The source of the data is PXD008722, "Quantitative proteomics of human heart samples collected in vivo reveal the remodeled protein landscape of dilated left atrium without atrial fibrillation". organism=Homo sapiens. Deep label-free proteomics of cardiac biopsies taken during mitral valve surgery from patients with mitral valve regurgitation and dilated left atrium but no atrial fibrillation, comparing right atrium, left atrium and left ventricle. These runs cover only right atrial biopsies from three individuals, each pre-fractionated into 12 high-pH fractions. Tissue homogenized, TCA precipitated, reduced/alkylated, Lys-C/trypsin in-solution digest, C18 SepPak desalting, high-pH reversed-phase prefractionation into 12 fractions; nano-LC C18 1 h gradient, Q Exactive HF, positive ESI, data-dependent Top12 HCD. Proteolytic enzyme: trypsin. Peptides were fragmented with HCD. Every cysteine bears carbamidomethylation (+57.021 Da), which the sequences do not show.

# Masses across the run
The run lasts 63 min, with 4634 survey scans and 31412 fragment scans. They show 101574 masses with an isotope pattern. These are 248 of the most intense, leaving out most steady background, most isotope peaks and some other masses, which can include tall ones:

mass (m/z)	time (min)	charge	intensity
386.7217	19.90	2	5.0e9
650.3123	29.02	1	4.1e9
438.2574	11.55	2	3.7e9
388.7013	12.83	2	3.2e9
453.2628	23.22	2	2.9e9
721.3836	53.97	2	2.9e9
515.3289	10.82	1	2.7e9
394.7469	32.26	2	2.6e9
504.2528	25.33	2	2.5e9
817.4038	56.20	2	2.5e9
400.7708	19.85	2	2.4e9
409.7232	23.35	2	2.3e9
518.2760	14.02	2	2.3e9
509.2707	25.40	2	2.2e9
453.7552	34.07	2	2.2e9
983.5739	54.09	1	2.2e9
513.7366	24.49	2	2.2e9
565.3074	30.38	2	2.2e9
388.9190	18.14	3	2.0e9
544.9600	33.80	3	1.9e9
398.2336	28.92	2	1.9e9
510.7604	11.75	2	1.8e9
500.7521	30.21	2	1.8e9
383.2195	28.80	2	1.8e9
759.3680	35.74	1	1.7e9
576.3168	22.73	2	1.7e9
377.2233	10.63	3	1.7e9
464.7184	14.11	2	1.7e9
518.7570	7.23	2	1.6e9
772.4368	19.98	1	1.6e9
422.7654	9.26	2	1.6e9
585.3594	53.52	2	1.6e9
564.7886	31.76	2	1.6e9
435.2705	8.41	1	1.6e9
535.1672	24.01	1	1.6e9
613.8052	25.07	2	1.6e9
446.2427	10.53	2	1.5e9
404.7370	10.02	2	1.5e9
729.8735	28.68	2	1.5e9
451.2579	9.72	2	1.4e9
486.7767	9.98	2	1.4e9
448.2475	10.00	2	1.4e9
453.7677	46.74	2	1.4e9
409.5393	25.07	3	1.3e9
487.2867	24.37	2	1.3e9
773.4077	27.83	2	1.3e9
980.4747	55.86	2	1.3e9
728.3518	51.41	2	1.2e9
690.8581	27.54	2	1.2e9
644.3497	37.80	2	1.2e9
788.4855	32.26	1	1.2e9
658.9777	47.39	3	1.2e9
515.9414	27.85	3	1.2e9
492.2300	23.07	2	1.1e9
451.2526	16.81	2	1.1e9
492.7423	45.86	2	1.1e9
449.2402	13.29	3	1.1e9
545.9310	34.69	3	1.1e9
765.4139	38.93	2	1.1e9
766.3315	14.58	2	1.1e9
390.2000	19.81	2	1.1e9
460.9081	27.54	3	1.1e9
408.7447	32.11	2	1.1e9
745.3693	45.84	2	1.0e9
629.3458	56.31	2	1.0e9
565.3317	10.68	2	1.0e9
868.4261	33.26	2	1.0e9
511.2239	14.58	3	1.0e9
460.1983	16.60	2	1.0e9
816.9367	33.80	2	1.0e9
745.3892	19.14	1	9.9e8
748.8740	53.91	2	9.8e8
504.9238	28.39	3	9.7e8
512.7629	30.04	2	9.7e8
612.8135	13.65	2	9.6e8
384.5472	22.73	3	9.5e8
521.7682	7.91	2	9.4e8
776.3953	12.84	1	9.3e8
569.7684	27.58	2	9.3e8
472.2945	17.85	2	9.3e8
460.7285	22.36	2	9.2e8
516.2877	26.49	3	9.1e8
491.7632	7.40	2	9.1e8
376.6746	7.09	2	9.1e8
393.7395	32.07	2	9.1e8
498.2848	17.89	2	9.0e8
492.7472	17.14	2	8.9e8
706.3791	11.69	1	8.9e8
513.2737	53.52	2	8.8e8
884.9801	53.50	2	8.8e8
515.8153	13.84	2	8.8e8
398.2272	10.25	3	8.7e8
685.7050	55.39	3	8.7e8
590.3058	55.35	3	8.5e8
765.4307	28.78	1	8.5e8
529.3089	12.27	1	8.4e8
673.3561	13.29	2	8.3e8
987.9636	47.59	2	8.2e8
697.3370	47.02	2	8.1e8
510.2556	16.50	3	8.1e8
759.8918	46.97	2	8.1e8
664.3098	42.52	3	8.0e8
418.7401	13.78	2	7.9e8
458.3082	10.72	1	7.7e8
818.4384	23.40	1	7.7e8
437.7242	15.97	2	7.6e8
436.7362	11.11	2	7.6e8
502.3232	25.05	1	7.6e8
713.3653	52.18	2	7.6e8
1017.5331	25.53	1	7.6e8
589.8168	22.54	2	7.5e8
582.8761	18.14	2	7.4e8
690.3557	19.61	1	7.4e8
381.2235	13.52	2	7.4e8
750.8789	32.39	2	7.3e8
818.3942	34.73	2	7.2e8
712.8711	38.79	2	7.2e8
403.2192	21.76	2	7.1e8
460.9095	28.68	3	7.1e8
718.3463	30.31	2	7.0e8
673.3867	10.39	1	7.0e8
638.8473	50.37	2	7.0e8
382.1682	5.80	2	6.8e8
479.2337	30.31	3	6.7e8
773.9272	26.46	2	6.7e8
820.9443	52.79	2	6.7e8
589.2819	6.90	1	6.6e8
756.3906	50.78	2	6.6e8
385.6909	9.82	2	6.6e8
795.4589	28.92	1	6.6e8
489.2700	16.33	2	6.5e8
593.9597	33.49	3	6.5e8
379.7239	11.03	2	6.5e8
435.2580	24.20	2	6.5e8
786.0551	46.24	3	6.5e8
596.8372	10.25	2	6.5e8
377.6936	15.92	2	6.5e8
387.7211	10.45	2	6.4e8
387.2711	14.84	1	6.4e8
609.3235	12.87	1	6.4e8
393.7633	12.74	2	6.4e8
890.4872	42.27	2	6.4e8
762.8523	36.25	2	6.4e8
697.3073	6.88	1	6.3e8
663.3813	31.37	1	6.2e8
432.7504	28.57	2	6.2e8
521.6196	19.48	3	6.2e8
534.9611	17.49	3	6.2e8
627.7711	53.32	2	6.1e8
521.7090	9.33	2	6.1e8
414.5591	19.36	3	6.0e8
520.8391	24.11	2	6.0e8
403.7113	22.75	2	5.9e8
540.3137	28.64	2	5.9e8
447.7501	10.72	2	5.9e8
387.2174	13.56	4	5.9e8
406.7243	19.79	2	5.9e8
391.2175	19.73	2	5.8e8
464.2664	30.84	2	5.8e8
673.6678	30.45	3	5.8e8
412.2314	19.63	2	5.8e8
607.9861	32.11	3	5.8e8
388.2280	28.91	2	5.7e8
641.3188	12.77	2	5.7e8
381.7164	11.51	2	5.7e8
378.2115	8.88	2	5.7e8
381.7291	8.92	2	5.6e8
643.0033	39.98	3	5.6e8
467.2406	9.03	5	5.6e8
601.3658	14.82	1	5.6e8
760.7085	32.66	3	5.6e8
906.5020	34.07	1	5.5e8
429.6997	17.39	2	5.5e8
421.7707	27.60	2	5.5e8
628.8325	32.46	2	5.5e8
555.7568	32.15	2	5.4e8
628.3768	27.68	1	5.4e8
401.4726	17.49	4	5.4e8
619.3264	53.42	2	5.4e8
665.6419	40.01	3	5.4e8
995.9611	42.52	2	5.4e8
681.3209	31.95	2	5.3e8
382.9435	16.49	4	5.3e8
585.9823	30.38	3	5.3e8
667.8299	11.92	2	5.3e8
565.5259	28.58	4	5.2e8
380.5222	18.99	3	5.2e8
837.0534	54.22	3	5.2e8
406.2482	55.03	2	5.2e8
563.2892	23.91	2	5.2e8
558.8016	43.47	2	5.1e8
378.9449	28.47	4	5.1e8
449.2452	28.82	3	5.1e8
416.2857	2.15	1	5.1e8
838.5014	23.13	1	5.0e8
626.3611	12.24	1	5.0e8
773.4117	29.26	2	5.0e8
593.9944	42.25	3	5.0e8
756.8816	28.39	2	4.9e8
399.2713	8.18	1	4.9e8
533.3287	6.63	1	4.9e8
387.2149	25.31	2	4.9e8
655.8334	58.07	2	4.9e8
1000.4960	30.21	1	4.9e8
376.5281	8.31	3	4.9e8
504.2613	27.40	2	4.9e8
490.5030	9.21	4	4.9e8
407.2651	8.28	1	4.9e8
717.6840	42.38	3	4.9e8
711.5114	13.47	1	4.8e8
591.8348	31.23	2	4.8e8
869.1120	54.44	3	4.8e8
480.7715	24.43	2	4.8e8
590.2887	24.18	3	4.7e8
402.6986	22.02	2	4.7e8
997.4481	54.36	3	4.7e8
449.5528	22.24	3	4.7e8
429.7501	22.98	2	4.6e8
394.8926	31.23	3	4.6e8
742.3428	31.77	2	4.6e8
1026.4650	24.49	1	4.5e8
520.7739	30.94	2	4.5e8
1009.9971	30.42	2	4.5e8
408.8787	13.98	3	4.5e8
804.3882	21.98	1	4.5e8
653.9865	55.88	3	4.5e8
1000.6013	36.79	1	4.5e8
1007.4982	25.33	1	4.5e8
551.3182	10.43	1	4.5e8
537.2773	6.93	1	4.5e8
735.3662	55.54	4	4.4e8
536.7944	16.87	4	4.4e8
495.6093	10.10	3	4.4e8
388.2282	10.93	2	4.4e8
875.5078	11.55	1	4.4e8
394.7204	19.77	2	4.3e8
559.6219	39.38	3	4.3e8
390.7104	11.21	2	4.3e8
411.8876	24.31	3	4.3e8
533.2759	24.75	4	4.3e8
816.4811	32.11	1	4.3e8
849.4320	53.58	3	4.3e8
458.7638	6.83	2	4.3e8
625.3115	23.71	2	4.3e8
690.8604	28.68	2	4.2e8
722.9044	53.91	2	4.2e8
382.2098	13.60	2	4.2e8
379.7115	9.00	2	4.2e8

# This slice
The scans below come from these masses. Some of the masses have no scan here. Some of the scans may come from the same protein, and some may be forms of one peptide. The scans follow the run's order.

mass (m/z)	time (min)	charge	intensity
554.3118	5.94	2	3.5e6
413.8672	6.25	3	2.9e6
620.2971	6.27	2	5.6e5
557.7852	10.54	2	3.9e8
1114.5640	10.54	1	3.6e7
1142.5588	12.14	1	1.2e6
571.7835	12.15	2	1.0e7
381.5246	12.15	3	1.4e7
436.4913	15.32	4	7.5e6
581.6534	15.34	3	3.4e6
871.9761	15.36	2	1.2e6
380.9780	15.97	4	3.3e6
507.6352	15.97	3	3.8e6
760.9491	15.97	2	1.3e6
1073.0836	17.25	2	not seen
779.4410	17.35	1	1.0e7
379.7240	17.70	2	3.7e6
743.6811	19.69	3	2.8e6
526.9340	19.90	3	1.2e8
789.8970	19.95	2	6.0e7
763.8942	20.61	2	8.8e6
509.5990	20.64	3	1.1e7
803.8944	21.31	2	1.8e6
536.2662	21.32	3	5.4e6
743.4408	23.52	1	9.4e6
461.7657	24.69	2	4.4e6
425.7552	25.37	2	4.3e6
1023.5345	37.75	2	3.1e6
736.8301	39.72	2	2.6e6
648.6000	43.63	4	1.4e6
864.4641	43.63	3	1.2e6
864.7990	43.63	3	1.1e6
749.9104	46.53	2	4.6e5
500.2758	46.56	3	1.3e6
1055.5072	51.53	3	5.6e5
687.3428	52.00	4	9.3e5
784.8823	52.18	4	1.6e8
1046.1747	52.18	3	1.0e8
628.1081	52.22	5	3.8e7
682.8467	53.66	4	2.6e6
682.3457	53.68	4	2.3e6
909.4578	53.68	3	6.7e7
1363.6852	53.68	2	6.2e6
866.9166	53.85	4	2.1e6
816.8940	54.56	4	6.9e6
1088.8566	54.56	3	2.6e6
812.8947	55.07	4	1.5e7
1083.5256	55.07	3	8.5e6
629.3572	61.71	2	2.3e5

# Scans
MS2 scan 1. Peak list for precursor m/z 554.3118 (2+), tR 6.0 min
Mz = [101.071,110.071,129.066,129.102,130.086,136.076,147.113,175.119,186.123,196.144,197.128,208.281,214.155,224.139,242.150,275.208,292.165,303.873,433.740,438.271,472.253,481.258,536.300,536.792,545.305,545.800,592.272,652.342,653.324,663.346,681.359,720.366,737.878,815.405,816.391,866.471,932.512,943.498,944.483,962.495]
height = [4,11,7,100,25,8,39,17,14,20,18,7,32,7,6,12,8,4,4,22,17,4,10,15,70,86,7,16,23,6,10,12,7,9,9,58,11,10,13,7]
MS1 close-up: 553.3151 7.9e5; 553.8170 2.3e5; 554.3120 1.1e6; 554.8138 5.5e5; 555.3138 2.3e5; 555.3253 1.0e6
Marked peaks: 147.113 (y1+); 275.208 (y2+); 438.271 (y3+); 681.359 (y5+); 866.471 (y7+); 433.740 (y7++); 242.150 (b2+); 481.258 (b8++); 129.102 (y1-H2O+); 130.086 (y1-NH3+); 663.346 (y5-H2O+); 224.139 (b2-H2O+); 652.342 (b6-H2O+); 653.324 (b6-NH3+); 815.405 (b7-H2O+); 816.391 (b7-NH3+); 943.498 (b8-H2O+); 944.483 (b8-NH3+); 472.253 (b8-H2O++); 101.071 (a1+); 214.155 (a2+); 545.305 (p-H2O++); 545.800 (p-NH3++); 186.123 (int GK); 292.165 (int YK); 136.076 (Y immonium)
Potential peptides:
1. QIGKQDYKK: 0.99

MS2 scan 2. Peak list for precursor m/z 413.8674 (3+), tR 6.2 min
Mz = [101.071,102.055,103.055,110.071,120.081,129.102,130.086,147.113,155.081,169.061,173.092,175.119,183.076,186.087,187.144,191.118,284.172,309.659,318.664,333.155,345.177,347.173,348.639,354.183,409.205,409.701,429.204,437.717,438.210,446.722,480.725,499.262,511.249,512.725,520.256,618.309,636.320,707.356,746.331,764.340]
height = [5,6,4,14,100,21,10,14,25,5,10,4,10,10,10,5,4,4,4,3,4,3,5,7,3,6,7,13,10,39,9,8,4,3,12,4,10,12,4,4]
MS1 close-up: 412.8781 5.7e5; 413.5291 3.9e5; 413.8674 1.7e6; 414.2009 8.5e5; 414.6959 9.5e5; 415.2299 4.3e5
Marked peaks: 147.113 (y1+); 284.172 (y2+); 499.262 (y4+); 636.320 (y5+); 318.664 (y5++); 707.356 (y6+); 354.183 (y6++); 446.722 (y8++); 520.256 (y9++); 347.173 (y9+++); 129.102 (y1-H2O+); 130.086 (y1-NH3+); 618.309 (y5-H2O+); 309.659 (y5-H2O++); 345.177 (y6-H2O++); 409.205 (y7-H2O++); 409.701 (y7-NH3++); 437.717 (y8-H2O++); 438.210 (y8-NH3++); 511.249 (y9-H2O++); 183.076 (b2-H2O+); 102.055 (a1+); 173.092 (a2+); 186.087 (int GQ); 333.155 (int FGQ); 101.071 (Q immonium); 110.071 (H immonium); 120.081 (F immonium)
Potential peptides:
1. EAFGQAHTNHK: 0.99

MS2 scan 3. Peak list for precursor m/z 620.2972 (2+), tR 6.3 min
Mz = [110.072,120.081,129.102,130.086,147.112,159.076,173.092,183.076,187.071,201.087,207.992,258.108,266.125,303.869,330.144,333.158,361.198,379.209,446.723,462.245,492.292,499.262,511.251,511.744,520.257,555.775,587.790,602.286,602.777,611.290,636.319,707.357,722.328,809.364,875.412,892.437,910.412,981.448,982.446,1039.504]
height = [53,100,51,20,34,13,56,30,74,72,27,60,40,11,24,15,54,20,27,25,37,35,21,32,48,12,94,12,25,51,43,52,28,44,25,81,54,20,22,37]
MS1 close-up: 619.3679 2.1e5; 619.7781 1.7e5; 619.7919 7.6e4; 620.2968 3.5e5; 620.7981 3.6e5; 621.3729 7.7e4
The same neutral mass as scan 2, at another charge and at about the same time. Shared peaks include that scan's y1+, y4+, y5+, y6+, y8++ and y9++.
Marked peaks: 147.112 (y1+); 499.262 (y4+); 636.319 (y5+); 707.357 (y6+); 892.437 (y8+); 446.723 (y8++); 1039.504 (y9+); 520.257 (y9++); 555.775 (y10++); 201.087 (b2+); 129.102 (y1-H2O+); 130.086 (y1-NH3+); 875.412 (y8-NH3+); 511.251 (y9-H2O++); 511.744 (y9-NH3++); 183.076 (b2-H2O+); 330.144 (b3-H2O+); 173.092 (a2+); 611.290 (p-H2O++); 333.158 (int FGQ); 110.072 (H immonium); 120.081 (F immonium)
Potential peptides:
1. EAFGQAHTNHK: 0.99

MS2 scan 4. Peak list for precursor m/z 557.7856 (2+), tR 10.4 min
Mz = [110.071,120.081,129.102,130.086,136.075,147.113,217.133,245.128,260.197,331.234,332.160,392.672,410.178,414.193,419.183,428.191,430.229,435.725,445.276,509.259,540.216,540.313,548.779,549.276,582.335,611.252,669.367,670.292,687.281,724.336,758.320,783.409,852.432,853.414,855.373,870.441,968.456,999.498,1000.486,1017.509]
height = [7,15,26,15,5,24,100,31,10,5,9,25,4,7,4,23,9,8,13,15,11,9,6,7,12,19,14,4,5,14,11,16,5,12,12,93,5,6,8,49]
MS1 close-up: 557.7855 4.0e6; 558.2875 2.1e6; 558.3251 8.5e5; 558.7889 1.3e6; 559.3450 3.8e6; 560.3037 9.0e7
Marked peaks: 147.113 (y1+); 260.197 (y2+); 331.234 (y3+); 445.276 (y4+); 582.335 (y5+); 669.367 (y6+); 783.409 (y7+); 870.441 (y8+); 435.725 (y8++); 1017.509 (y9+); 509.259 (y9++); 245.128 (b2+); 332.160 (b3+); 670.292 (b6+); 392.672 (b7++); 855.373 (b8+); 428.191 (b8++); 968.456 (b9+); 129.102 (y1-H2O+); 130.086 (y1-NH3+); 852.432 (y8-H2O+); 853.414 (y8-NH3+); 999.498 (y9-H2O+); 1000.486 (y9-NH3+); 419.183 (b8-H2O++); 217.133 (a2+); 548.779 (p-H2O++); 549.276 (p-NH3++); 410.178 (int SHNA); 110.071 (H immonium); 120.081 (F immonium)
Potential peptides:
1. PFSNSHNALK: 0.99

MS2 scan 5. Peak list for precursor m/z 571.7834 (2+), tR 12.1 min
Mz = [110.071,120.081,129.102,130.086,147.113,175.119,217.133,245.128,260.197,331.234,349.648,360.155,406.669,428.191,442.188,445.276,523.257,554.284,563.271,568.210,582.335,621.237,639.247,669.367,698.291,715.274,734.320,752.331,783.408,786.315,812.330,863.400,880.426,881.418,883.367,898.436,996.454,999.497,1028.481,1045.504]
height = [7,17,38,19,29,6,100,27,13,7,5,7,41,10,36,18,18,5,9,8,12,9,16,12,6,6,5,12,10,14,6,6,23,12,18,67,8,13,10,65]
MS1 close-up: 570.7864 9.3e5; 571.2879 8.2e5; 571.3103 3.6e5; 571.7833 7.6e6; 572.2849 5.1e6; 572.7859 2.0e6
Against scan 4, the neutral mass is about 28.00 Da heavier. The peaks in common include scan 4's b2+, y1+, y2+, y3+, y4+, y5+, y6+ and y7+. Moved by the same mass, divided by the ion's charge: scan 4's b3+ to 360.155, b6+ to 698.291, b7++ to 406.669, b8+ to 883.367, b8++ to 442.188.
Marked peaks: 147.113 (y1+); 260.197 (y2+); 331.234 (y3+); 445.276 (y4+); 582.335 (y5+); 669.367 (y6+); 783.408 (y7+); 898.436 (y8+); 1045.504 (y9+); 523.257 (y9++); 245.128 (b2+); 360.155 (b3+); 698.291 (b6+); 349.648 (b6++); 812.330 (b7+); 406.669 (b7++); 883.367 (b8+); 442.188 (b8++); 996.454 (b9+); 129.102 (y1-H2O+); 130.086 (y1-NH3+); 880.426 (y8-H2O+); 881.418 (y8-NH3+); 1028.481 (y9-NH3+); 217.133 (a2+); 563.271 (p-NH3++); 110.071 (H immonium); 120.081 (F immonium)
Potential peptides:
1. PFS(+27.99)NSHNALK: 0.90

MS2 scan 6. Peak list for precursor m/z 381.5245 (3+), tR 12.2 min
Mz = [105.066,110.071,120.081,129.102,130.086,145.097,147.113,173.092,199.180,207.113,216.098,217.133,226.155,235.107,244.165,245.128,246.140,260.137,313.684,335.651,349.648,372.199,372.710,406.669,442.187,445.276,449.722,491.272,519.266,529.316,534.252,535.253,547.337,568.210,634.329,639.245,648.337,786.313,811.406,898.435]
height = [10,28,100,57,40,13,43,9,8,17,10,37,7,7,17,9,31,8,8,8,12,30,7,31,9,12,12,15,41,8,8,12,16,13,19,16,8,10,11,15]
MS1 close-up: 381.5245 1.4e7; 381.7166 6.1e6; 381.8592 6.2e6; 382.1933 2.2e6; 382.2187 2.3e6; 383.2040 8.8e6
The same neutral mass as scan 5, in a different charge state and at about the same time. A modification may sit on another residue here, which would move the fragments between the two sites. The peaks in common include scan 5's b2+, b6++, b7++, b8++, y1+, y4+ and y8+.
Marked peaks: 147.113 (y1+); 445.276 (y4+); 811.406 (y7+); 898.435 (y8+); 449.722 (y8++); 245.128 (b2+); 349.648 (b6++); 406.669 (b7++); 442.187 (b8++); 129.102 (y1-H2O+); 130.086 (y1-NH3+); 217.133 (a2+); 207.113 (int FS-CO); 235.107 (int FS); 110.071 (H immonium); 120.081 (F immonium)
Potential peptides:
1. PFSNS(+27.99)HNALK: 0.80
2. PFS(+27.99)NSHNALK: 0.05

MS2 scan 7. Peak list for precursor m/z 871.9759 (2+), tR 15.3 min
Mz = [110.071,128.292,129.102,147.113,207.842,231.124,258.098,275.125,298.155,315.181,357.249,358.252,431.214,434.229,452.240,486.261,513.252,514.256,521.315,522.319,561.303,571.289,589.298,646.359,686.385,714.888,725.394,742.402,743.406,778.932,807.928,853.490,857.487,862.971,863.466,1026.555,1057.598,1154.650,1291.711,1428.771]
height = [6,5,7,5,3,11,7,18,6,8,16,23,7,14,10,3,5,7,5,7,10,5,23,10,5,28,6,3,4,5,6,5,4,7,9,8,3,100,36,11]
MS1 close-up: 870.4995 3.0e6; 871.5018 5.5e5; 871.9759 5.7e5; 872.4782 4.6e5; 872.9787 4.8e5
Marked peaks: 147.113 (y1+); 857.487 (y8+); 1057.598 (y10+); 1154.650 (y11+); 1291.711 (y12+); 646.359 (y12++); 1428.771 (y13+); 714.888 (y13++); 778.932 (y14++); 315.181 (b2+); 452.240 (b3+); 589.298 (b4+); 129.102 (y1-H2O+); 298.155 (b2-NH3+); 434.229 (b3-H2O+); 571.289 (b4-H2O+); 561.303 (b9-H2O++); 862.971 (p-H2O++); 863.466 (p-NH3++); 275.125 (int HH); 110.071 (H immonium)
Potential peptides:
1. WKHHPSIRPTLEGGK: 0.99

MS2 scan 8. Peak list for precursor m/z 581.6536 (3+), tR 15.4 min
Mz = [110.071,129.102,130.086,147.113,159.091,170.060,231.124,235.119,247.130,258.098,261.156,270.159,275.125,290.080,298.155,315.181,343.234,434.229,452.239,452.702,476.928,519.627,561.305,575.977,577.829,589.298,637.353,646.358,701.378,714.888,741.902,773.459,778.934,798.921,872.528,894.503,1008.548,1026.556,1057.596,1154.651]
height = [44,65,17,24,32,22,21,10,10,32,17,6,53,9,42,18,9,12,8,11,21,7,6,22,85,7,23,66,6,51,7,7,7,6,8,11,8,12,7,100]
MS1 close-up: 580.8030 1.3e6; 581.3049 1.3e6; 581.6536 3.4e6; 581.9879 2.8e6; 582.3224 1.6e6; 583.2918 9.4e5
The same neutral mass as scan 7, at another charge and at about the same time. The peaks in common include that scan's b3+, b4+, y1+, y10+, y11+, y12++, y13++ and y14++.
Marked peaks: 147.113 (y1+); 261.156 (y3+); 701.378 (y7+); 1057.596 (y10+); 1154.651 (y11+); 577.829 (y11++); 646.358 (y12++); 714.888 (y13++); 476.928 (y13+++); 778.934 (y14++); 519.627 (y14+++); 315.181 (b2+); 452.239 (b3+); 589.298 (b4+); 741.902 (b12++); 798.921 (b14++); 129.102 (y1-H2O+); 130.086 (y1-NH3+); 637.353 (y12-H2O++); 298.155 (b2-NH3+); 434.229 (b3-H2O+); 561.305 (b9-H2O++); 575.977 (p-NH3+++); 235.119 (int HP); 247.130 (int HH-CO); 275.125 (int HH); 110.071 (H immonium); 159.091 (W immonium)
Potential peptides:
1. WKHHPSIRPTLEGGK: 0.99

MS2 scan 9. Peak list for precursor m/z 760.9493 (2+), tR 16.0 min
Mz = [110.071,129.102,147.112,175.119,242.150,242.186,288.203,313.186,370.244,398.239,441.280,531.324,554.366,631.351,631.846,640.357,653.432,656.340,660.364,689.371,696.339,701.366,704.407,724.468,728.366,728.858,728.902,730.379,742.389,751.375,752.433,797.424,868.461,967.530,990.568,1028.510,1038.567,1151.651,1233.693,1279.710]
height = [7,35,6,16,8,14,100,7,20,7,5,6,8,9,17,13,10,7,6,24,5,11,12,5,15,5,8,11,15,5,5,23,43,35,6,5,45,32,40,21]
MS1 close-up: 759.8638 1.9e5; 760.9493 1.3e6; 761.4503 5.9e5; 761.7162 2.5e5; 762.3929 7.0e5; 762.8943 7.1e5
Marked peaks: 175.119 (y1+); 288.203 (y2+); 531.324 (y4+); 660.364 (y5+); 797.424 (y6+); 868.461 (y7+); 967.530 (y8+); 1038.567 (y9+); 1151.651 (y10+); 1279.710 (y11+); 640.357 (y11++); 704.407 (y12++); 242.186 (b2+); 370.244 (b3+); 554.366 (b5+); 653.432 (b6+); 724.468 (b7+); 990.568 (b9+); 1233.693 (b11+); 631.351 (y11-H2O++); 631.846 (y11-NH3++); 752.433 (p-NH3++); 242.150 (int QL); 313.186 (int QLA); 441.280 (int KQLA); 110.071 (H immonium)
Potential peptides:
1. LKQLAVAHEKDIR: 0.99

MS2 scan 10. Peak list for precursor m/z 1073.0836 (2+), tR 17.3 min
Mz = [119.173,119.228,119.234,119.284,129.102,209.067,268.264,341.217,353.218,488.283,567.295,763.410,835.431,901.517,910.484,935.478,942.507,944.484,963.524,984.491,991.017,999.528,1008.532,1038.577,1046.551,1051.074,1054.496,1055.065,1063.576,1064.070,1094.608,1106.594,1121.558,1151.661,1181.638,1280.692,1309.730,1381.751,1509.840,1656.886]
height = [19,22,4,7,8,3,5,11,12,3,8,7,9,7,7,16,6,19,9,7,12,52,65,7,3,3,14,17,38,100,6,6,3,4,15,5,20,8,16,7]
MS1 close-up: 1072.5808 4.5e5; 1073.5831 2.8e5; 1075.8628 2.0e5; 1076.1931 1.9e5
Marked peaks: none made
Potential peptides: unidentified

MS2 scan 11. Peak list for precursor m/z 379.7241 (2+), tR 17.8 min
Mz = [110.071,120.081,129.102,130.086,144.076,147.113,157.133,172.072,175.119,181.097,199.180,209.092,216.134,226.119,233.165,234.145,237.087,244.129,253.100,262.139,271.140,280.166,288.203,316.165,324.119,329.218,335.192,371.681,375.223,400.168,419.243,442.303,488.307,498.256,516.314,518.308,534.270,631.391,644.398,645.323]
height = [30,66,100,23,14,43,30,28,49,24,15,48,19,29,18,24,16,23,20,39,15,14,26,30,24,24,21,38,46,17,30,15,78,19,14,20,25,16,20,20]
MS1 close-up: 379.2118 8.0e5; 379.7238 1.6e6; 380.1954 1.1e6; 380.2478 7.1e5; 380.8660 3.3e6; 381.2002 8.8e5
Marked peaks: 147.113 (y1+); 262.139 (y2+); 375.223 (y3+); 488.307 (y4+); 644.398 (y6+); 172.072 (b2+); 271.140 (b3+); 129.102 (y1-H2O+); 130.086 (y1-NH3+); 244.129 (y2-H2O+); 144.076 (a2+)
Potential peptides:
1. NGVILS(+27.99)K: 0.90

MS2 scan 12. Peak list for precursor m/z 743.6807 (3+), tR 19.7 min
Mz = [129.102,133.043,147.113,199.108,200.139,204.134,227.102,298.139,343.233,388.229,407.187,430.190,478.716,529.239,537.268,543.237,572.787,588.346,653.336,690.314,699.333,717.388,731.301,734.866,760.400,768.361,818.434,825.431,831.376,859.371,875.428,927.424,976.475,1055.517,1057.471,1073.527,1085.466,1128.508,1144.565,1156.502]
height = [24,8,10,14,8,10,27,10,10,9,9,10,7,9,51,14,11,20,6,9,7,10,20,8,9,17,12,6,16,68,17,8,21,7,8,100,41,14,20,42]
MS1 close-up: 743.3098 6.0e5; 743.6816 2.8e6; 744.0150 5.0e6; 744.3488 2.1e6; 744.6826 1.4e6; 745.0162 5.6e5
Marked peaks: 147.113 (y1+); 343.233 (y3+); 760.400 (y6+); 875.428 (y7+); 976.475 (y8+); 1073.527 (y9+); 537.268 (y9++); 1144.565 (y10+); 572.787 (y10++); 859.371 (b7+); 430.190 (b7++); 478.716 (b8++); 1085.466 (b9+); 543.237 (b9++); 1156.502 (b10+); 129.102 (y1-H2O+); 1055.517 (y9-H2O+); 200.139 (a2+); 831.376 (a7+); 1057.471 (a9+); 1128.508 (a10+); 199.108 (int PT); 227.102 (int PE); 298.139 (int PEA); 731.301 (int PTDECK); 133.043 (C(cam) immonium)
Potential peptides:
1. NLREGT(+27.99)CPEAPTDECKPVK: 0.50
2. (+27.99)-NLREGTCPEAPTDECKPVK: 0.30

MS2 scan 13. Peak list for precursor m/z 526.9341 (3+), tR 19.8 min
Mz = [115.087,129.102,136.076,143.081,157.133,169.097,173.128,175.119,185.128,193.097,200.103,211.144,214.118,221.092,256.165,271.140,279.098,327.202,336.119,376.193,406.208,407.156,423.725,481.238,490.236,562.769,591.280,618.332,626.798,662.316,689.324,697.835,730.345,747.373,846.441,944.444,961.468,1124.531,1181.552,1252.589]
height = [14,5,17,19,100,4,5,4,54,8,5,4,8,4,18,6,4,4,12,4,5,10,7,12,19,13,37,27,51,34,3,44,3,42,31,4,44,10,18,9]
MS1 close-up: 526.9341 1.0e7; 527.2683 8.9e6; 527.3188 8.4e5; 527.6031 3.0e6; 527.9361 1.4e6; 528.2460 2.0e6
Marked peaks: 175.119 (y1+); 376.193 (y3+); 490.236 (y4+); 747.373 (y6+); 846.441 (y7+); 423.725 (y7++); 481.238 (y8++); 1124.531 (y9+); 562.769 (y9++); 1181.552 (y10+); 591.280 (y10++); 1252.589 (y11+); 626.798 (y11++); 662.316 (y12++); 697.835 (y13++); 185.128 (b2+); 256.165 (b3+); 327.202 (b4+); 961.468 (b10+); 730.345 (y6-NH3+); 944.444 (y8-NH3+); 689.324 (y13-NH3++); 157.133 (a2+); 115.087 (int AA-CO); 143.081 (int AA); 193.097 (int GY-CO); 200.103 (int AAG); 214.118 (int AAA); 221.092 (int GY); 271.140 (int AAAG); 279.098 (int YD); 336.119 (int GYD); 407.156 (int AGYD); 136.076 (Y immonium)
Potential peptides:
1. ALAAAGYDVEKNNSR: 0.99

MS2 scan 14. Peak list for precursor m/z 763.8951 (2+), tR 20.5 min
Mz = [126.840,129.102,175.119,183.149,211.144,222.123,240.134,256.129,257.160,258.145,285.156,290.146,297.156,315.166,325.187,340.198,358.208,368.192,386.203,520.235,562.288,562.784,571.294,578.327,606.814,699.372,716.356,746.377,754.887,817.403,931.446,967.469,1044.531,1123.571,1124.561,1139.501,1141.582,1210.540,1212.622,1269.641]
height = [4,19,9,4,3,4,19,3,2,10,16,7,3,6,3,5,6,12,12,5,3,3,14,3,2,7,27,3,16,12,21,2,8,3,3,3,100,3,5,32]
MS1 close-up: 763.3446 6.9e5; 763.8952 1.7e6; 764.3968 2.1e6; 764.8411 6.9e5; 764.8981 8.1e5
Marked peaks: 175.119 (y1+); 290.146 (y2+); 520.235 (y4+); 716.356 (y6+); 817.403 (y7+); 931.446 (y8+); 1044.531 (y9+); 1141.582 (y10+); 571.294 (y10++); 1212.622 (y11+); 606.814 (y11++); 1269.641 (y12+); 699.372 (y13++); 258.145 (b2+); 315.166 (b3+); 386.203 (b4+); 1123.571 (y10-H2O+); 1124.561 (y10-NH3+); 562.288 (y10-H2O++); 562.784 (y10-NH3++); 240.134 (b2-H2O+); 297.156 (b3-H2O+); 368.192 (b4-H2O+); 578.327 (b6-H2O+); 358.208 (a4+); 754.887 (p-H2O++); 183.149 (int PL-CO); 211.144 (int PL); 257.160 (int KGA); 325.187 (int PLN)
Potential peptides:
1. EKGAPLNTPVTEDR: 0.99

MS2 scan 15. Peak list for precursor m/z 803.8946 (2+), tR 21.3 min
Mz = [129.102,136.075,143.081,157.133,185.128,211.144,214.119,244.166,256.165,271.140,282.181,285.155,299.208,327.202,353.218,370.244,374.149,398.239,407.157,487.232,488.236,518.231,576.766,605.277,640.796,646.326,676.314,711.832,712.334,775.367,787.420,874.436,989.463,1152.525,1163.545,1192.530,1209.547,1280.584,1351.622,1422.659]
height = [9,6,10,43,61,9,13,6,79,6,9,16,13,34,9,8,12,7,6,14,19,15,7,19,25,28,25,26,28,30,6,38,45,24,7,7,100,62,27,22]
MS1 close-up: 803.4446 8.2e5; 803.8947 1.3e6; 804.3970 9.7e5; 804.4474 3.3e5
Relative to scan 13, the neutral mass is about 27.99 Da heavier. The peaks in common include scan 13's b2+, b3+ and b4+. Shifted by that mass, divided by the ion's charge: scan 13's y4+ to 518.231, y6+ to 775.367, y7+ to 874.436, y9+ to 1152.525, y9++ to 576.766.
Marked peaks: 518.231 (y4+); 646.326 (y5+); 775.367 (y6+); 874.436 (y7+); 989.463 (y8+); 1152.525 (y9+); 576.766 (y9++); 1209.547 (y10+); 605.277 (y10++); 1280.584 (y11+); 640.796 (y11++); 1351.622 (y12+); 676.314 (y12++); 1422.659 (y13+); 711.832 (y13++); 185.128 (b2+); 256.165 (b3+); 327.202 (b4+); 398.239 (b5+); 1192.530 (y10-NH3+); 157.133 (a2+); 299.208 (a4+); 370.244 (a5+); 143.081 (int AA); 214.119 (int AAA); 271.140 (int AAAG); 407.157 (int AGYD); 136.075 (Y immonium); 712.334 (y13++ isotope)
Potential peptides:
1. ALAAAGYDVEKNNS(+27.99)R: 0.85

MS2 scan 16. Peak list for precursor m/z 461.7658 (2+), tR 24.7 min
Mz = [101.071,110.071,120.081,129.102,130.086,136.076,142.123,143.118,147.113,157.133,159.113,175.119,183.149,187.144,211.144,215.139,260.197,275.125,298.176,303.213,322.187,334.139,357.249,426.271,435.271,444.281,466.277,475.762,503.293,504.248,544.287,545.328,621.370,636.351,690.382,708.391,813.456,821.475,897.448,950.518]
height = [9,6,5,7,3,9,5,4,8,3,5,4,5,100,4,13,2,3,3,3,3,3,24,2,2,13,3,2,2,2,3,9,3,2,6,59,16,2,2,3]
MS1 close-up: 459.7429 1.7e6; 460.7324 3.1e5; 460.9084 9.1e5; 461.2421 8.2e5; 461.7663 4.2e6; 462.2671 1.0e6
Marked peaks: 147.113 (y1+); 260.197 (y2+); 357.249 (y3+); 444.281 (y4+); 545.328 (y5+); 708.391 (y6+); 821.475 (y7+); 215.139 (b2+); 129.102 (y1-H2O+); 130.086 (y1-NH3+); 426.271 (y4-H2O+); 690.382 (y6-H2O+); 187.144 (a2+); 183.149 (int PI-CO); 211.144 (int PI); 298.176 (int SPI); 136.076 (Y immonium)
Potential peptides:
1. TIYTSPIK: 0.99

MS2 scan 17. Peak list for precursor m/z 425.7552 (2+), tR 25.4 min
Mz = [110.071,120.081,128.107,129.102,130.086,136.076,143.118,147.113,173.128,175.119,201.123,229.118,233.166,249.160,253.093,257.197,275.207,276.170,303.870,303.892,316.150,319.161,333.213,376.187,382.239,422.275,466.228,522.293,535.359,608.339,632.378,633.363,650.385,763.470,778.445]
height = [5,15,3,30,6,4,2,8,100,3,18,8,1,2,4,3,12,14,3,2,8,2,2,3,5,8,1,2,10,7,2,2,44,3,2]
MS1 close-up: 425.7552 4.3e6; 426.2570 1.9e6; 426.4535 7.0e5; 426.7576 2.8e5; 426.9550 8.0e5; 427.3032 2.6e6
Marked peaks: 147.113 (y1+); 275.207 (y2+); 422.275 (y3+); 535.359 (y4+); 650.385 (y5+); 763.470 (y6+); 382.239 (y6++); 201.123 (b2+); 316.150 (b3+); 129.102 (y1-H2O+); 130.086 (y1-NH3+); 257.197 (y2-H2O+); 632.378 (y5-H2O+); 633.363 (y5-NH3+); 173.128 (a2+); 229.118 (int LD); 276.170 (int FK); 376.187 (int DLF); 120.081 (F immonium)
Potential peptides:
1. SLDLFKK: 0.99

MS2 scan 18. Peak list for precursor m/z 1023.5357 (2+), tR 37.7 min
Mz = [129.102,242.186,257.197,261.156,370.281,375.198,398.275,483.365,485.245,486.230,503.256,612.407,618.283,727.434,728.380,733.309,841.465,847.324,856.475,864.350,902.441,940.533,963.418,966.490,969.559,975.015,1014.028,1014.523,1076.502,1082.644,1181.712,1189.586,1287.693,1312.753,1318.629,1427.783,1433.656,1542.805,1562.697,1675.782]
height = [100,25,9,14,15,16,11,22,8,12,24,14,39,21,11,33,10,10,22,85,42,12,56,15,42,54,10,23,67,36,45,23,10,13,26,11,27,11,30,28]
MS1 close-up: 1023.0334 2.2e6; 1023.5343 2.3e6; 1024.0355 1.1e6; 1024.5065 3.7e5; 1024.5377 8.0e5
Marked peaks: none made
Potential peptides: none found

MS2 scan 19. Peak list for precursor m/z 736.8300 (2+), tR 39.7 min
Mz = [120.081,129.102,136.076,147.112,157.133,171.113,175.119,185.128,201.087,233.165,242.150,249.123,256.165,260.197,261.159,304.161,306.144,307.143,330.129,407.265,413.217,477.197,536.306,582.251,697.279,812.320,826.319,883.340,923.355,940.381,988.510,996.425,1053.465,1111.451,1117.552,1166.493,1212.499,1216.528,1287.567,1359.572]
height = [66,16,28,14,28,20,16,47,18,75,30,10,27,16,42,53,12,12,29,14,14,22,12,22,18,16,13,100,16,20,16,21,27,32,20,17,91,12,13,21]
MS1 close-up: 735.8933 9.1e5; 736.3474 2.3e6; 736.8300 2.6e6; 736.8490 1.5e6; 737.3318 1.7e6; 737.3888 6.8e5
Marked peaks: 175.119 (y1+); 304.161 (y2+); 582.251 (y4+); 697.279 (y5+); 826.319 (y6+); 883.340 (y7+); 996.425 (y8+); 1111.451 (y9+); 1212.499 (y10+); 1359.572 (y11+); 261.159 (b2+); 233.165 (a2+); 171.113 (int IG); 249.123 (int FT); 120.081 (F immonium); 136.076 (Y immonium)
Potential peptides:
1. IFTS(+27.99)IGEDYDER: 0.90

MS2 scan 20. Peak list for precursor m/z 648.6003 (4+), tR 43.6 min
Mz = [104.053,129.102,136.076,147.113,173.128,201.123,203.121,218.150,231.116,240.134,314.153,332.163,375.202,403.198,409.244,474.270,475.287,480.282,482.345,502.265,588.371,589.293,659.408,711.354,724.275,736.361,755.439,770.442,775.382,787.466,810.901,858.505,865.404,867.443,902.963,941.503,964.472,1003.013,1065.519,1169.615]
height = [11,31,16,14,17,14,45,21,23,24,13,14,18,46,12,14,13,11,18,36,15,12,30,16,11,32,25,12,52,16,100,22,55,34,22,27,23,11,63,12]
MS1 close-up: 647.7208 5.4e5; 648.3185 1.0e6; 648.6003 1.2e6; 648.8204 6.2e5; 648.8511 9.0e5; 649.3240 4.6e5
Marked peaks: 147.113 (y1+); 218.150 (y2+); 475.287 (y4+); 588.371 (y5+); 659.408 (y6+); 787.466 (y7+); 858.505 (y8+); 482.345 (b4+); 755.439 (b7+); 941.503 (b9+); 1169.615 (b11+); 711.354 (b13++); 775.382 (b14++); 810.901 (b15++); 867.443 (b16++); 902.963 (b17++); 129.102 (y1-H2O+); 201.123 (y2-NH3+); 770.442 (y7-NH3+)
Potential peptides:
1. RIVITGDADIDHDQALAQAIKEAK: 0.99
Another precursor seems to contribute: MVTVEFADEVR, 2+, precursor 648.32. Ions: 231.116 (b2+); 332.163 (b3+); 589.293 (y5+); 736.361 (y6+); 865.404 (y7+); 964.472 (y8+); 1065.519 (y9+)

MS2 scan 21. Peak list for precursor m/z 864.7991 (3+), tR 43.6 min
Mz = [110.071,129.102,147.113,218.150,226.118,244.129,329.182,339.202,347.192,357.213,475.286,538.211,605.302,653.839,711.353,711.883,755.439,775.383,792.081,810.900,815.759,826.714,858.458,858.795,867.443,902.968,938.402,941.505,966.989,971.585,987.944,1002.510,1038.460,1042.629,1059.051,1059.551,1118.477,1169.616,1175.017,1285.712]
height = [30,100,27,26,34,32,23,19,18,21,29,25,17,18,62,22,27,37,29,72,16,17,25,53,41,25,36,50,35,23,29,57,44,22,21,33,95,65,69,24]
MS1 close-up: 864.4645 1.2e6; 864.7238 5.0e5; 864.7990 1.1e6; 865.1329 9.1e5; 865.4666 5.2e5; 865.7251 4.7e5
Marked peaks: 147.113 (y1+); 218.150 (y2+); 347.192 (y3+); 475.286 (y4+); 971.585 (y9+); 1042.629 (y10+); 1285.712 (y12+); 711.883 (y13++); 755.439 (b7+); 941.505 (b9+); 1169.616 (b11+); 653.839 (b12++); 711.353 (b13++); 775.383 (b14++); 810.900 (b15++); 867.443 (b16++); 902.968 (b17++); 966.989 (b18++); 1002.510 (b19++); 1059.051 (b20++); 129.102 (y1-H2O+); 329.182 (y3-H2O+); 858.458 (p-H2O+++); 858.795 (p-NH3+++); 110.071 (H immonium); 1059.551 (b20++ isotope)
Potential peptides:
1. RIVITGDADIDHDQALAQAIKEAK via the M+1 peak: 0.99

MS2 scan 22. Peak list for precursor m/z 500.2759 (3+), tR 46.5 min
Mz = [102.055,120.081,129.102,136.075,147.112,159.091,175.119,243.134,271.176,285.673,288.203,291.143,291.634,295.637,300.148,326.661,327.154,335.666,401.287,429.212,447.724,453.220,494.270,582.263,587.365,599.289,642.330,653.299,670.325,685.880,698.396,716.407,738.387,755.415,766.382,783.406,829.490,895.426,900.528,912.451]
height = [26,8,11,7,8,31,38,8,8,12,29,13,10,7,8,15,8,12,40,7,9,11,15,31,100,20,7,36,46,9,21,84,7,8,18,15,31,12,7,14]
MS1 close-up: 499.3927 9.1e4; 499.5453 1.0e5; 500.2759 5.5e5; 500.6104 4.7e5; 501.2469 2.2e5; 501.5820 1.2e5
Marked peaks: 175.119 (y1+); 288.203 (y2+); 401.287 (y3+); 587.365 (y4+); 716.407 (y5+); 829.490 (y6+); 900.528 (y7+); 685.880 (y11++); 599.289 (b5+); 300.148 (b5++); 670.325 (b6+); 335.666 (b6++); 783.406 (b7+); 912.451 (b8+); 271.176 (y2-NH3+); 285.673 (y4-NH3++); 698.396 (y5-H2O+); 453.220 (b4-NH3+); 582.263 (b5-NH3+); 291.143 (b5-H2O++); 291.634 (b5-NH3++); 653.299 (b6-NH3+); 326.661 (b6-H2O++); 327.154 (b6-NH3++); 766.382 (b7-NH3+); 895.426 (b8-NH3+); 447.724 (b8-H2O++); 642.330 (a6+); 755.415 (a7+); 494.270 (p-H2O+++); 243.134 (int LE); 429.212 (int LEW); 102.055 (E immonium); 159.091 (W immonium)
Potential peptides:
1. QGRQEALEWLIR: 0.99

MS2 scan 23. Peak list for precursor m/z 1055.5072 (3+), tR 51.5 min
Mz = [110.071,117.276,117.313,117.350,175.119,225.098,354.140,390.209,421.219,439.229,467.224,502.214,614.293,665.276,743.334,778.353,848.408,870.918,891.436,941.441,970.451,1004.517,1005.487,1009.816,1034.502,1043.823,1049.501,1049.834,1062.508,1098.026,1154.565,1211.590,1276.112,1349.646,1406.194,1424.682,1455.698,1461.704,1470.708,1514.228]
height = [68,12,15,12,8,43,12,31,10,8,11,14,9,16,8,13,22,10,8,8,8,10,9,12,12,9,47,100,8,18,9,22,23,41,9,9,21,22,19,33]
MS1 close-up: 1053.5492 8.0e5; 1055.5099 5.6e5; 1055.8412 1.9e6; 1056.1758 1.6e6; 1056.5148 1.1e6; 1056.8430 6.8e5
Marked peaks: 175.119 (y1+); 390.209 (y3+); 778.353 (y6+); 891.436 (y7+); 1004.517 (y8+); 1424.682 (y11+); 848.408 (y13++); 941.441 (y15++); 1005.487 (y16++); 1062.508 (y17++); 1098.026 (y18++); 1154.565 (y19++); 1211.590 (y20++); 1276.112 (y21++); 1349.646 (y22++); 1406.194 (y23++); 1470.708 (y24++); 1514.228 (y25++); 1009.816 (y25+++); 225.098 (b2+); 354.140 (b3+); 467.224 (b4+); 614.293 (b5+); 743.334 (b6+); 870.918 (b15++); 1461.704 (y24-H2O++); 439.229 (a4+); 1049.501 (p-H2O+++); 1049.834 (p-NH3+++); 110.071 (H immonium)
Potential peptides:
1. HST(+27.99)IFENLANKADRDQYELLCLDNTR: 0.90

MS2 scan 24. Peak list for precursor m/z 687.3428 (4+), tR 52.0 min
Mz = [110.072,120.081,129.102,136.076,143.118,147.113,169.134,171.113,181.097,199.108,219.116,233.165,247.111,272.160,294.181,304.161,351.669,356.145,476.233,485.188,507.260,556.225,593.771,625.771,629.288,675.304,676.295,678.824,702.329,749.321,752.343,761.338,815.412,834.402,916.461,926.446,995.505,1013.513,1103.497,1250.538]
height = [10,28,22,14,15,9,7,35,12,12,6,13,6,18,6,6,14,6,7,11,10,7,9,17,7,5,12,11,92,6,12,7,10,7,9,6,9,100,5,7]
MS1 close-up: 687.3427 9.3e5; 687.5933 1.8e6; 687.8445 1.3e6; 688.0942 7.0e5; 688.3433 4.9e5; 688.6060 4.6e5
Marked peaks: 147.113 (y1+); 476.233 (y4+); 702.329 (y6+); 351.669 (y6++); 815.412 (y7+); 916.461 (y8+); 1013.513 (y9+); 507.260 (y9++); 171.113 (b2+); 272.160 (b3+); 129.102 (y1-H2O+); 995.505 (y9-H2O+); 629.288 (b12-H2O++); 678.824 (b13-H2O++); 752.343 (b14-H2O++); 143.118 (a2+); 181.097 (int TP-H2O); 199.108 (int TP); 219.116 (int VM(+15.99)-CO); 247.111 (int VM(+15.99)); 356.145 (int PEE); 485.188 (int PEEE); 556.225 (int PEEEA)
Potential peptides:
1. VATPVDW(+3.99)KDGDSVM(+15.99)VLPTIPEEEAK: 0.30

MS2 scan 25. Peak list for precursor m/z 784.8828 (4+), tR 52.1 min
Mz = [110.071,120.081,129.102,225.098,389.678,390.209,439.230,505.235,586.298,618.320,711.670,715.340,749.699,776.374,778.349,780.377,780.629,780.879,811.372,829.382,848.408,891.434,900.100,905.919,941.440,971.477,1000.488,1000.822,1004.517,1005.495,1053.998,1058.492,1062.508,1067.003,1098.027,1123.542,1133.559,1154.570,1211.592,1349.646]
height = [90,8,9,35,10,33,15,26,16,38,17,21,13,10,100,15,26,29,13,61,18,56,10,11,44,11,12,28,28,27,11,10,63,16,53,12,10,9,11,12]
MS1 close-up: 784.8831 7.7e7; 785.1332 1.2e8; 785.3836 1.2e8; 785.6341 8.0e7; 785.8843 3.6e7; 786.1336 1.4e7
Against scan 23, the neutral mass is about 28.00 Da lighter. The peaks in common include scan 23's y13++, y15++, y16++, y17++, y18++, y19++, y20++ and y22++. Shifted by that mass, divided by the ion's charge: that scan's b4+ to 439.230, b5+ to 586.298, b6+ to 715.340, y25+++ to 1000.488.
Marked peaks: 390.209 (y3+); 505.235 (y4+); 618.320 (y5+); 778.349 (y6+); 389.678 (y6++); 891.434 (y7+); 1004.517 (y8+); 1133.559 (y9+); 848.408 (y13++); 905.919 (y14++); 941.440 (y15++); 1005.495 (y16++); 1062.508 (y17++); 1098.027 (y18++); 1154.570 (y19++); 1211.592 (y20++); 1349.646 (y22++); 900.100 (y22+++); 971.477 (y24+++); 1000.488 (y25+++); 225.098 (b2+); 439.230 (b4+); 586.298 (b5+); 715.340 (b6+); 829.382 (b7+); 1067.003 (b18++); 711.670 (b18+++); 1123.542 (b19++); 1053.998 (y17-NH3++); 811.372 (b7-H2O+); 1058.492 (b18-NH3++); 780.377 (p-H2O++++); 780.629 (p-NH3++++); 110.071 (H immonium); 120.081 (F immonium); 780.879 (p-NH3++++ isotope); 1000.822 (y25+++ isotope)
Potential peptides:
1. HSTIFENLANKADRDQYELLCLDNTR: 0.99

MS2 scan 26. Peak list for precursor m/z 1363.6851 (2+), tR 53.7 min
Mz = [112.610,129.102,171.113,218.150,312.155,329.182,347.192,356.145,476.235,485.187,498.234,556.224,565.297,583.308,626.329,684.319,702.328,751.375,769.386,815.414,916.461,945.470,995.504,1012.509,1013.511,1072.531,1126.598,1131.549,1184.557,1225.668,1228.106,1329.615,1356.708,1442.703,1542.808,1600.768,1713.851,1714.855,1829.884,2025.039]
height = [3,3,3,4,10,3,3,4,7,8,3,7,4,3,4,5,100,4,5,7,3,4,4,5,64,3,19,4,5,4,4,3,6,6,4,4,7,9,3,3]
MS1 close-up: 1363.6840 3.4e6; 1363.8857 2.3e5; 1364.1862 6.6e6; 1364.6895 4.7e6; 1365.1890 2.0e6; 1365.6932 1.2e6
Marked peaks: 218.150 (y2+); 347.192 (y3+); 476.235 (y4+); 702.328 (y6+); 815.414 (y7+); 916.461 (y8+); 1013.511 (y9+); 1126.598 (y10+); 1225.668 (y11+); 1356.708 (y12+); 1542.808 (y14+); 1714.855 (y16+); 1829.884 (y17+); 1072.531 (y19++); 1228.106 (y22++); 171.113 (b2+); 583.308 (b6+); 769.386 (b7+); 1012.509 (b9+); 1184.557 (b11+); 1600.768 (b15+); 1713.851 (b16+); 2025.039 (b19+); 129.102 (y1-H2O+); 329.182 (y3-H2O+); 684.319 (y6-H2O+); 995.504 (y9-H2O+); 565.297 (b6-H2O+); 751.375 (b7-H2O+); 312.155 (int PVD); 356.145 (int PEE); 485.187 (int PEEE); 498.234 (int PVDW); 556.224 (int PEEEA); 626.329 (int PVDWK)
Potential peptides:
1. VATPVDWKDGDSVMVLPTIPEEEAK: 0.99

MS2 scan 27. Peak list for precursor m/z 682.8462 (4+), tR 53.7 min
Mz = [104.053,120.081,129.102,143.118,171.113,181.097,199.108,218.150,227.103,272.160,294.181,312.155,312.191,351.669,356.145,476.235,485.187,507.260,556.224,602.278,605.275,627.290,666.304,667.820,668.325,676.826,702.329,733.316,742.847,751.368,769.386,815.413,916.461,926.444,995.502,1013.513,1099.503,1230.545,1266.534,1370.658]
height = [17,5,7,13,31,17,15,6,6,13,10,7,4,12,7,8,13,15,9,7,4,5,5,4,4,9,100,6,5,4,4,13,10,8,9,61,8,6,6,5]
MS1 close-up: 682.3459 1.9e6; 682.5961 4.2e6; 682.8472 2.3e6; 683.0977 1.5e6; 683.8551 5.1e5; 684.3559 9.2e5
Marked peaks: 218.150 (y2+); 476.235 (y4+); 605.275 (y5+); 702.329 (y6+); 351.669 (y6++); 815.413 (y7+); 916.461 (y8+); 1013.513 (y9+); 507.260 (y9++); 171.113 (b2+); 272.160 (b3+); 769.386 (b7+); 1370.658 (b13+); 129.102 (y1-H2O+); 627.290 (b12-H2O++); 676.826 (b13-H2O++); 143.118 (a2+); 181.097 (int TP-H2O); 199.108 (int TP); 227.103 (int PE); 294.181 (int LPT-H2O); 312.155 (int PVD); 312.191 (int LPT); 356.145 (int PEE); 485.187 (int PEEE); 556.224 (int PEEEA); 104.053 (M immonium)
Potential peptides:
1. VATPVDWKDGDSVMVLPTIPEEEAK via the M+2 peak: 0.99

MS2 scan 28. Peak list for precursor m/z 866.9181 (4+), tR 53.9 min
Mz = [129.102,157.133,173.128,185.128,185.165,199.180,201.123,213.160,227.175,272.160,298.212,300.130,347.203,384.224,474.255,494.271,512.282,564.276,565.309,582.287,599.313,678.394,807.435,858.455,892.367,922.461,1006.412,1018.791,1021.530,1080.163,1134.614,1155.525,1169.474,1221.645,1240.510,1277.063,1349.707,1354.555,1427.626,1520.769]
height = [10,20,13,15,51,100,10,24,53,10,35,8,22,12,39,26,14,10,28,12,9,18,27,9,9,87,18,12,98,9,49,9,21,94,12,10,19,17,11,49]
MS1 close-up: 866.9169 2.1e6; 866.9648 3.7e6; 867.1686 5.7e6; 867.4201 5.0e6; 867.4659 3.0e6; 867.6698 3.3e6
Marked peaks: 474.255 (y4+); 892.367 (y7+); 1006.412 (y8+); 1169.474 (y9+); 1240.510 (y10+); 1354.555 (y11+); 1277.063 (y21++); 1427.626 (y24++); 1018.791 (y26+++); 1080.163 (y28+++); 227.175 (b2+); 298.212 (b3+); 129.102 (y1-H2O+); 199.180 (a2+); 272.160 (int ALS)
Potential peptides:
1. LIALSIDSVEDHLAW(+3.99)SKDINAYNCEEPTEK: 0.30

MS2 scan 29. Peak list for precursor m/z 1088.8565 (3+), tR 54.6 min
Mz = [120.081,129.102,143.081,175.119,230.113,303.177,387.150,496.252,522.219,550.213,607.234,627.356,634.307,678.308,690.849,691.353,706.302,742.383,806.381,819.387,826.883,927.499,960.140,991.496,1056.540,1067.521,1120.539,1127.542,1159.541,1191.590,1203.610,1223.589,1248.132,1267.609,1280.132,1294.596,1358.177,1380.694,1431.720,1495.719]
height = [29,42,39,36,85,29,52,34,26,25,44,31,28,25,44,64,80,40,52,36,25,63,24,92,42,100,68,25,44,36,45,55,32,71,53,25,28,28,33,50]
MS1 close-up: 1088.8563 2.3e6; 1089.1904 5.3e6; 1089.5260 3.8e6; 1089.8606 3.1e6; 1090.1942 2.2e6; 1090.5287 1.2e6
Marked peaks: 175.119 (y1+); 303.177 (y2+); 691.353 (y6+); 806.381 (y7+); 991.496 (y9+); 496.252 (y9++); 1120.539 (y10+); 1267.609 (y11+); 634.307 (y11++); 1380.694 (y12+); 690.849 (y12++); 1495.719 (y13+); 1159.541 (y20++); 1223.589 (y21++); 1280.132 (y22++); 1358.177 (y24++); 143.081 (b2+); 387.150 (b4+); 550.213 (b5+); 607.234 (b6+); 706.302 (b7+); 819.387 (b8+); 1294.596 (b12+); 627.356 (y6-CH4SO+); 742.383 (y7-CH4SO+); 927.499 (y9-CH4SO+); 1056.540 (y10-CH4SO+); 1203.610 (y11-CH4SO+); 1431.720 (y13-CH4SO+); 1127.542 (y20-CH4SO++); 1191.590 (y21-CH4SO++); 1248.132 (y22-CH4SO++); 826.883 (b15-H2O++); 522.219 (a5+); 678.308 (a7+); 1067.521 (p-CH4SO+++); 230.113 (int QT); 120.081 (F immonium)
Potential peptides:
1. AAEDYGVIKTDMFQTVDLFEGKDM(+15.99)AAVQR: 0.99

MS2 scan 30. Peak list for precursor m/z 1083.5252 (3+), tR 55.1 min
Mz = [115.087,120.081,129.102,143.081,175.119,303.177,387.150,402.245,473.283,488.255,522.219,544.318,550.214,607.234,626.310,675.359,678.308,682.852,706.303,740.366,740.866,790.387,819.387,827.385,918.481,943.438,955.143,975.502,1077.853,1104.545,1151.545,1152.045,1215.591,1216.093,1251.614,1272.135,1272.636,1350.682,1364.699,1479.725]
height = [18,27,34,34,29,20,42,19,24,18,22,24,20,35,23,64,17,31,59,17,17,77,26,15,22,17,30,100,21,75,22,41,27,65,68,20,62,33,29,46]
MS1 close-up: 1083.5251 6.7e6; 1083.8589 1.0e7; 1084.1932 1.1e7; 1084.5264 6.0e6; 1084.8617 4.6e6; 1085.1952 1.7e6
Compared with scan 29, the neutral mass is about 15.99 Da lighter. Recurring here: scan 29's b2+, b4+, b5+, b6+, b7+, b8+, y1+ and y2+. Shifted by that mass, divided by the ion's charge: scan 29's y6+ to 675.359, y7+ to 790.387, y9+ to 975.502, y9++ to 488.255, y10+ to 1104.545.
Marked peaks: 175.119 (y1+); 303.177 (y2+); 402.245 (y3+); 473.283 (y4+); 544.318 (y5+); 675.359 (y6+); 790.387 (y7+); 918.481 (y8+); 975.502 (y9+); 488.255 (y9++); 1104.545 (y10+); 1251.614 (y11+); 626.310 (y11++); 1364.699 (y12+); 682.852 (y12++); 1479.725 (y13+); 740.366 (y13++); 1151.545 (y20++); 1215.591 (y21++); 1272.135 (y22++); 143.081 (b2+); 387.150 (b4+); 550.214 (b5+); 607.234 (b6+); 706.303 (b7+); 819.387 (b8+); 115.087 (a2+); 522.219 (a5+); 678.308 (a7+); 1077.853 (p-NH3+++); 120.081 (F immonium); 740.866 (y13++ isotope); 1152.045 (y20++ isotope); 1216.093 (y21++ isotope)
Potential peptides:
1. AAEDYGVIKTDMFQTVDLFEGKDMAAVQR: 0.99

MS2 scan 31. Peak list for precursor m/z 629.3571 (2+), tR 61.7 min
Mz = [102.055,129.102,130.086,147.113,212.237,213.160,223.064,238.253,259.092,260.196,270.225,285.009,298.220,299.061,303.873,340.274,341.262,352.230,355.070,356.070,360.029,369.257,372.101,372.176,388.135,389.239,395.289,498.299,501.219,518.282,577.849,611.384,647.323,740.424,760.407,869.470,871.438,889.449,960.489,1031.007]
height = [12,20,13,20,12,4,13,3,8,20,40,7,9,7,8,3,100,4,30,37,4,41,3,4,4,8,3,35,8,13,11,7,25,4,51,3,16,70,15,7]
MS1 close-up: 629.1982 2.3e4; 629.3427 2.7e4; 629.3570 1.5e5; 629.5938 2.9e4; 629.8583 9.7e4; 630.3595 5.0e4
Marked peaks: 147.113 (y1+); 260.196 (y2+); 389.239 (y3+); 518.282 (y4+); 647.323 (y5+); 760.407 (y6+); 498.299 (b5+); 611.384 (b6+); 740.424 (b7+); 869.470 (b8+); 129.102 (y1-H2O+); 130.086 (y1-NH3+); 372.176 (int IEE); 388.135 (int EEE); 501.219 (int IEEE); 102.055 (E immonium)
Potential peptides:
1. KNAAIIEEELK: 0.99

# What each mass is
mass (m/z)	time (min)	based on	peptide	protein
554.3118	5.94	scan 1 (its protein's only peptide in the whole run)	QIGKQDYKK	TRIQK (rests on one peptide)
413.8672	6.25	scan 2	EAFGQAHTNHK	BICD2
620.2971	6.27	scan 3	EAFGQAHTNHK	BICD2
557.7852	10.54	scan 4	PFSNSHNALK	CKB
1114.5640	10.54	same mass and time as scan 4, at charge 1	PFSNSHNALK	CKB
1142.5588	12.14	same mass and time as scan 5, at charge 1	PFS(+27.99)NSHNALK	CKB
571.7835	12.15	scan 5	PFS(+27.99)NSHNALK	CKB
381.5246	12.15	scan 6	PFSNS(+27.99)HNALK (site uncertain)	CKB
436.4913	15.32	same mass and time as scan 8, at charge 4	WKHHPSIRPTLEGGK	ETFDH
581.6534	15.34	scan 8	WKHHPSIRPTLEGGK	ETFDH
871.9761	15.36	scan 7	WKHHPSIRPTLEGGK	ETFDH
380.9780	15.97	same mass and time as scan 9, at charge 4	LKQLAVAHEKDIR	ETFDH
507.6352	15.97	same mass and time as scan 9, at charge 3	LKQLAVAHEKDIR	ETFDH
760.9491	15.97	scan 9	LKQLAVAHEKDIR	ETFDH
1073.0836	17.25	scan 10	unassigned	-
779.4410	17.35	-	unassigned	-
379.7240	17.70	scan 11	NGVILS(+27.99)K	TAGLN
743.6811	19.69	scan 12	NLREGT(+27.99)CPEAPTDECKPVK (site uncertain)	TF
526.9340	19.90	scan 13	ALAAAGYDVEKNNSR	H1-2 (or a close relative)
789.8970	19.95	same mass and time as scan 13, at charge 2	ALAAAGYDVEKNNSR	H1-2 (or a close relative)
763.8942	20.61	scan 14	EKGAPLNTPVTEDR	ETFDH
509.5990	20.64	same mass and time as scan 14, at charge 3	EKGAPLNTPVTEDR	ETFDH
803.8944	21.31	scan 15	ALAAAGYDVEKNNS(+27.99)R	H1-2 (or a close relative)
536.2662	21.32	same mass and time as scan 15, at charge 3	ALAAAGYDVEKNNS(+27.99)R	H1-2 (or a close relative)
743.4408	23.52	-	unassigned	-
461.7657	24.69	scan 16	TIYTSPIK	SKIC2
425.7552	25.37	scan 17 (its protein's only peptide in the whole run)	SLDLFKK	IL6ST (rests on one peptide)
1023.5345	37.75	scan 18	unassigned	-
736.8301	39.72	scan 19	IFTS(+27.99)IGEDYDER	PHB1
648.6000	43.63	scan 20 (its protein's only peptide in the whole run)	RIVITGDADIDHDQALAQAIKEAK	EPB41L3 (rests on one peptide)
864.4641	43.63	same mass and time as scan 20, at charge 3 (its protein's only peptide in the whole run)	RIVITGDADIDHDQALAQAIKEAK	EPB41L3 (rests on one peptide)
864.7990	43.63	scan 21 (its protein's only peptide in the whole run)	RIVITGDADIDHDQALAQAIKEAK via the M+1 peak	EPB41L3 (rests on one peptide)
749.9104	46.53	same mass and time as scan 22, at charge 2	QGRQEALEWLIR	XPNPEP1
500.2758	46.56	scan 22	QGRQEALEWLIR	XPNPEP1
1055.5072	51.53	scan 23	HST(+27.99)IFENLANKADRDQYELLCLDNTR	TF
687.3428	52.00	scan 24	VATPVDW(+3.99)KDGDSVM(+15.99)VLPTIPEEEAK (only a guess)	PRDX6, if the peptide is right
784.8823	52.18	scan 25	HSTIFENLANKADRDQYELLCLDNTR	TF
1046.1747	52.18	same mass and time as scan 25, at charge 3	HSTIFENLANKADRDQYELLCLDNTR	TF
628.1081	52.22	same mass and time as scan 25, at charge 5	HSTIFENLANKADRDQYELLCLDNTR	TF
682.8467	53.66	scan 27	VATPVDWKDGDSVMVLPTIPEEEAK via the M+2 peak	PRDX6
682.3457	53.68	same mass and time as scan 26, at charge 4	VATPVDWKDGDSVMVLPTIPEEEAK	PRDX6
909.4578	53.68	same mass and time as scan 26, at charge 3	VATPVDWKDGDSVMVLPTIPEEEAK	PRDX6
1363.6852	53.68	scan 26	VATPVDWKDGDSVMVLPTIPEEEAK	PRDX6
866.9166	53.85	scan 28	LIALSIDSVEDHLAW(+3.99)SKDINAYNCEEPTEK (only a guess)	PRDX6, if the peptide is right
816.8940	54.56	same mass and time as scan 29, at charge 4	AAEDYGVIKTDMFQTVDLFEGKDM(+15.99)AAVQR	TAGLN
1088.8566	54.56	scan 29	AAEDYGVIKTDMFQTVDLFEGKDM(+15.99)AAVQR	TAGLN
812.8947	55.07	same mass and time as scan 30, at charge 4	AAEDYGVIKTDMFQTVDLFEGKDMAAVQR	TAGLN
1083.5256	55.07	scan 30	AAEDYGVIKTDMFQTVDLFEGKDMAAVQR	TAGLN
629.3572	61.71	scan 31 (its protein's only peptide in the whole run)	KNAAIIEEELK	CCDC150 (rests on one peptide)

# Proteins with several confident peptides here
- Scans 7, 8, 9 and 14: 3 peptides of Electron transfer flavoprotein-ubiquinone oxidoreductase, mitochondrial (ETFDH, Q16134). These scans cover residues 87-99, 133-146 and 343-357 of its 617 residues.
- Scans 11, 29 and 30: 2 peptides of Transgelin (TAGLN, Q01995). These scans cover residues 58-64 and 100-128 of its 201 residues.
- Scans 12, 23 and 25: 2 peptides of Serotransferrin (TF, P02787). These scans cover residues 226-251 and 344-362 of its 698 residues.